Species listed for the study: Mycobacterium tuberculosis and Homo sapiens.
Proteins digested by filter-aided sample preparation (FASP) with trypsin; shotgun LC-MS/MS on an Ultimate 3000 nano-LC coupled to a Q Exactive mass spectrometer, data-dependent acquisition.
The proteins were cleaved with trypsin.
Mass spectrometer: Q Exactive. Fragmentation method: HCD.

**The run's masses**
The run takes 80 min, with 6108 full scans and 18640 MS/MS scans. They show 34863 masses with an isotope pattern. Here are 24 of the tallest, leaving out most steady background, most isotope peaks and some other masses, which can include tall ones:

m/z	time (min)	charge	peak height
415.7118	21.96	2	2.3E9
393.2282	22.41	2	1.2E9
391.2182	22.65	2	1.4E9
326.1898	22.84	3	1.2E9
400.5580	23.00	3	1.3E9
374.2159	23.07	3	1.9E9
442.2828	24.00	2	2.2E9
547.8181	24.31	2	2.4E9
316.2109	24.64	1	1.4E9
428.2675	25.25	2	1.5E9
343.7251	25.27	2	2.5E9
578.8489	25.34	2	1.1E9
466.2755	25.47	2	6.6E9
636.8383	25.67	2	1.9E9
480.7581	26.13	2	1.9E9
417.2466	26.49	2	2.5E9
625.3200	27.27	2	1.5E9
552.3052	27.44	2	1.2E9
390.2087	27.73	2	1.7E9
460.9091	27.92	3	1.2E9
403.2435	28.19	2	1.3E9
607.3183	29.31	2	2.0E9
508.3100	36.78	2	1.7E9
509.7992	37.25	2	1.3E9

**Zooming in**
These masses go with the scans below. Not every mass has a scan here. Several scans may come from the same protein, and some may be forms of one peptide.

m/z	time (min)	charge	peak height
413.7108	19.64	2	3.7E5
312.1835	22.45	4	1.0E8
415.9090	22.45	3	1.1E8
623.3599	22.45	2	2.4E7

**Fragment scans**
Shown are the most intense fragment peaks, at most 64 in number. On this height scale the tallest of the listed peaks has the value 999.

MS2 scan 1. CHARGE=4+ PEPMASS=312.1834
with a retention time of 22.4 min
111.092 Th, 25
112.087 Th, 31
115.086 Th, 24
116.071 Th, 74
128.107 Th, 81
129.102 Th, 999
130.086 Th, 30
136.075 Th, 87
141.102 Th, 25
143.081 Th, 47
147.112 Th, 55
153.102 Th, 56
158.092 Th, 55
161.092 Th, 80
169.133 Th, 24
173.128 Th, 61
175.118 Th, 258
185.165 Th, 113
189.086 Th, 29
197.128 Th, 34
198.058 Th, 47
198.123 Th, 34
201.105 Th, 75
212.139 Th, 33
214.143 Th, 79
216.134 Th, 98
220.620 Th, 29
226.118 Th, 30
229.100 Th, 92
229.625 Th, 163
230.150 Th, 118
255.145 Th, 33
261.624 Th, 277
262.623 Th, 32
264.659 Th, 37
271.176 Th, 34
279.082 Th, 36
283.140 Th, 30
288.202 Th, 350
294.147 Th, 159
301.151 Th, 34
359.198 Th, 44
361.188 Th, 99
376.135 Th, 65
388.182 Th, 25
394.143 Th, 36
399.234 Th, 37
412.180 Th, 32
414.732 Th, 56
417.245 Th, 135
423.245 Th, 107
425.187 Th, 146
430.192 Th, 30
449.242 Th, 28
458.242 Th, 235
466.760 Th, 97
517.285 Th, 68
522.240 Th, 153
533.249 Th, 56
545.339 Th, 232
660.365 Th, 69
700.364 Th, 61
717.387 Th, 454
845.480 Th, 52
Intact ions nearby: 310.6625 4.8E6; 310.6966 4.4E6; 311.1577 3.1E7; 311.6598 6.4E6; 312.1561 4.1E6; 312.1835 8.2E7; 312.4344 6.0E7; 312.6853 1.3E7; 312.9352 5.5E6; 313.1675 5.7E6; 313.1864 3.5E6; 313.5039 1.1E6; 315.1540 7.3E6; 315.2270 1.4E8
Proposed peptide: LVTSKGDKELR
Reliability: secure
From: Fibrinogen alpha chain (FGA, P02671)
Identified fragments:
- immonium R-NH3, 112.087
- y1-NH3, 158.092
- y1, 175.118
- a2, 185.165
- y4-NH3²⁺, 264.659
- y2-NH3, 271.176
- y2, 288.202
- internal-KGD, 301.151
- y6²⁺, 359.198
- internal-SKGD, 388.182
- y3-H2O, 399.234
- y7-NH3²⁺, 414.732
- y3, 417.245
- y7²⁺, 423.245
- internal-GDKE, 430.192
- y8-NH3²⁺, 458.242
- y8²⁺, 466.760
- y9²⁺, 517.285
- y4, 545.339
- y5, 660.365
- y6-NH3, 700.364
- y6, 717.387
- y7, 845.480

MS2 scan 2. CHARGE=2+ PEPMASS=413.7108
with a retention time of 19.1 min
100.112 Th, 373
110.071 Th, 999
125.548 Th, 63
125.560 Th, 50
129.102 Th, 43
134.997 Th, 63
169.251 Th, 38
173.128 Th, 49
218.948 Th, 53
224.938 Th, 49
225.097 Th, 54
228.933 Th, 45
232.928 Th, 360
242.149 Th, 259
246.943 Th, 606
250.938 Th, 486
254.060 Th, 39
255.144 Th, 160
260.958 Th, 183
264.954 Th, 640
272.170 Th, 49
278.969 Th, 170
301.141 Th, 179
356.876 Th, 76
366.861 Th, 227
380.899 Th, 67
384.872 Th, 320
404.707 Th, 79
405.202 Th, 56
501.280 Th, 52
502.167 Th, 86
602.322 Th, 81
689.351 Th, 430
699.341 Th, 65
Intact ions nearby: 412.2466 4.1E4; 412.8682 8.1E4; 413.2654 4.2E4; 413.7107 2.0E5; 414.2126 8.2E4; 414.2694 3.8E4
Proposed peptide: HSTTQPR
Reliability: secure
From: Immunoglobulin epsilon heavy chain (P0DOX4) (or a close relative)
Identified fragments:
- immonium H, 110.071
- b2, 225.097
- y2-NH3, 255.144
- y2, 272.170
- prec-H2O²⁺, 404.707
- y4, 501.280
- y5, 602.322
- y6, 689.351

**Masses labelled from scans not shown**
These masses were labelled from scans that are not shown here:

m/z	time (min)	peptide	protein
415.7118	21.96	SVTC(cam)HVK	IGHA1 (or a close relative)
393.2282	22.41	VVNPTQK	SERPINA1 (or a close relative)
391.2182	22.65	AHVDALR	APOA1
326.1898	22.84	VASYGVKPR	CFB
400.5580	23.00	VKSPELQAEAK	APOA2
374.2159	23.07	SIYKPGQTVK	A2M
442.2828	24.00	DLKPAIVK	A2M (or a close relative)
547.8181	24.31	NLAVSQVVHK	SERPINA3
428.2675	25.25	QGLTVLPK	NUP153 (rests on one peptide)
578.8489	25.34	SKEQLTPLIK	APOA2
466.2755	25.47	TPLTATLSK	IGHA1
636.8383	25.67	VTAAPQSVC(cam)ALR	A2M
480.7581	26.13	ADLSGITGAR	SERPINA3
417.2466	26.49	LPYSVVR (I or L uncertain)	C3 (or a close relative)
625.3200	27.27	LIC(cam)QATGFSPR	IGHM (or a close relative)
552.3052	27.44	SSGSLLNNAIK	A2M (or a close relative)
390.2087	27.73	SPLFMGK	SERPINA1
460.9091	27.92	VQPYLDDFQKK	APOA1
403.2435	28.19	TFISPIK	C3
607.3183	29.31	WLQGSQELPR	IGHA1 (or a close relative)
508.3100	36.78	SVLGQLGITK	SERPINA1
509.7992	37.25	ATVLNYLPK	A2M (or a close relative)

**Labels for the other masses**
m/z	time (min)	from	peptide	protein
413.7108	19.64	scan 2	HSTTQPR	Immunoglobulin epsilon heavy chain (P0DOX4) (or a close relative)
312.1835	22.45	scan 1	LVTSKGDKELR	FGA
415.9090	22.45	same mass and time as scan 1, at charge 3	LVTSKGDKELR	FGA
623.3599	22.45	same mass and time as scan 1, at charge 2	LVTSKGDKELR	FGA
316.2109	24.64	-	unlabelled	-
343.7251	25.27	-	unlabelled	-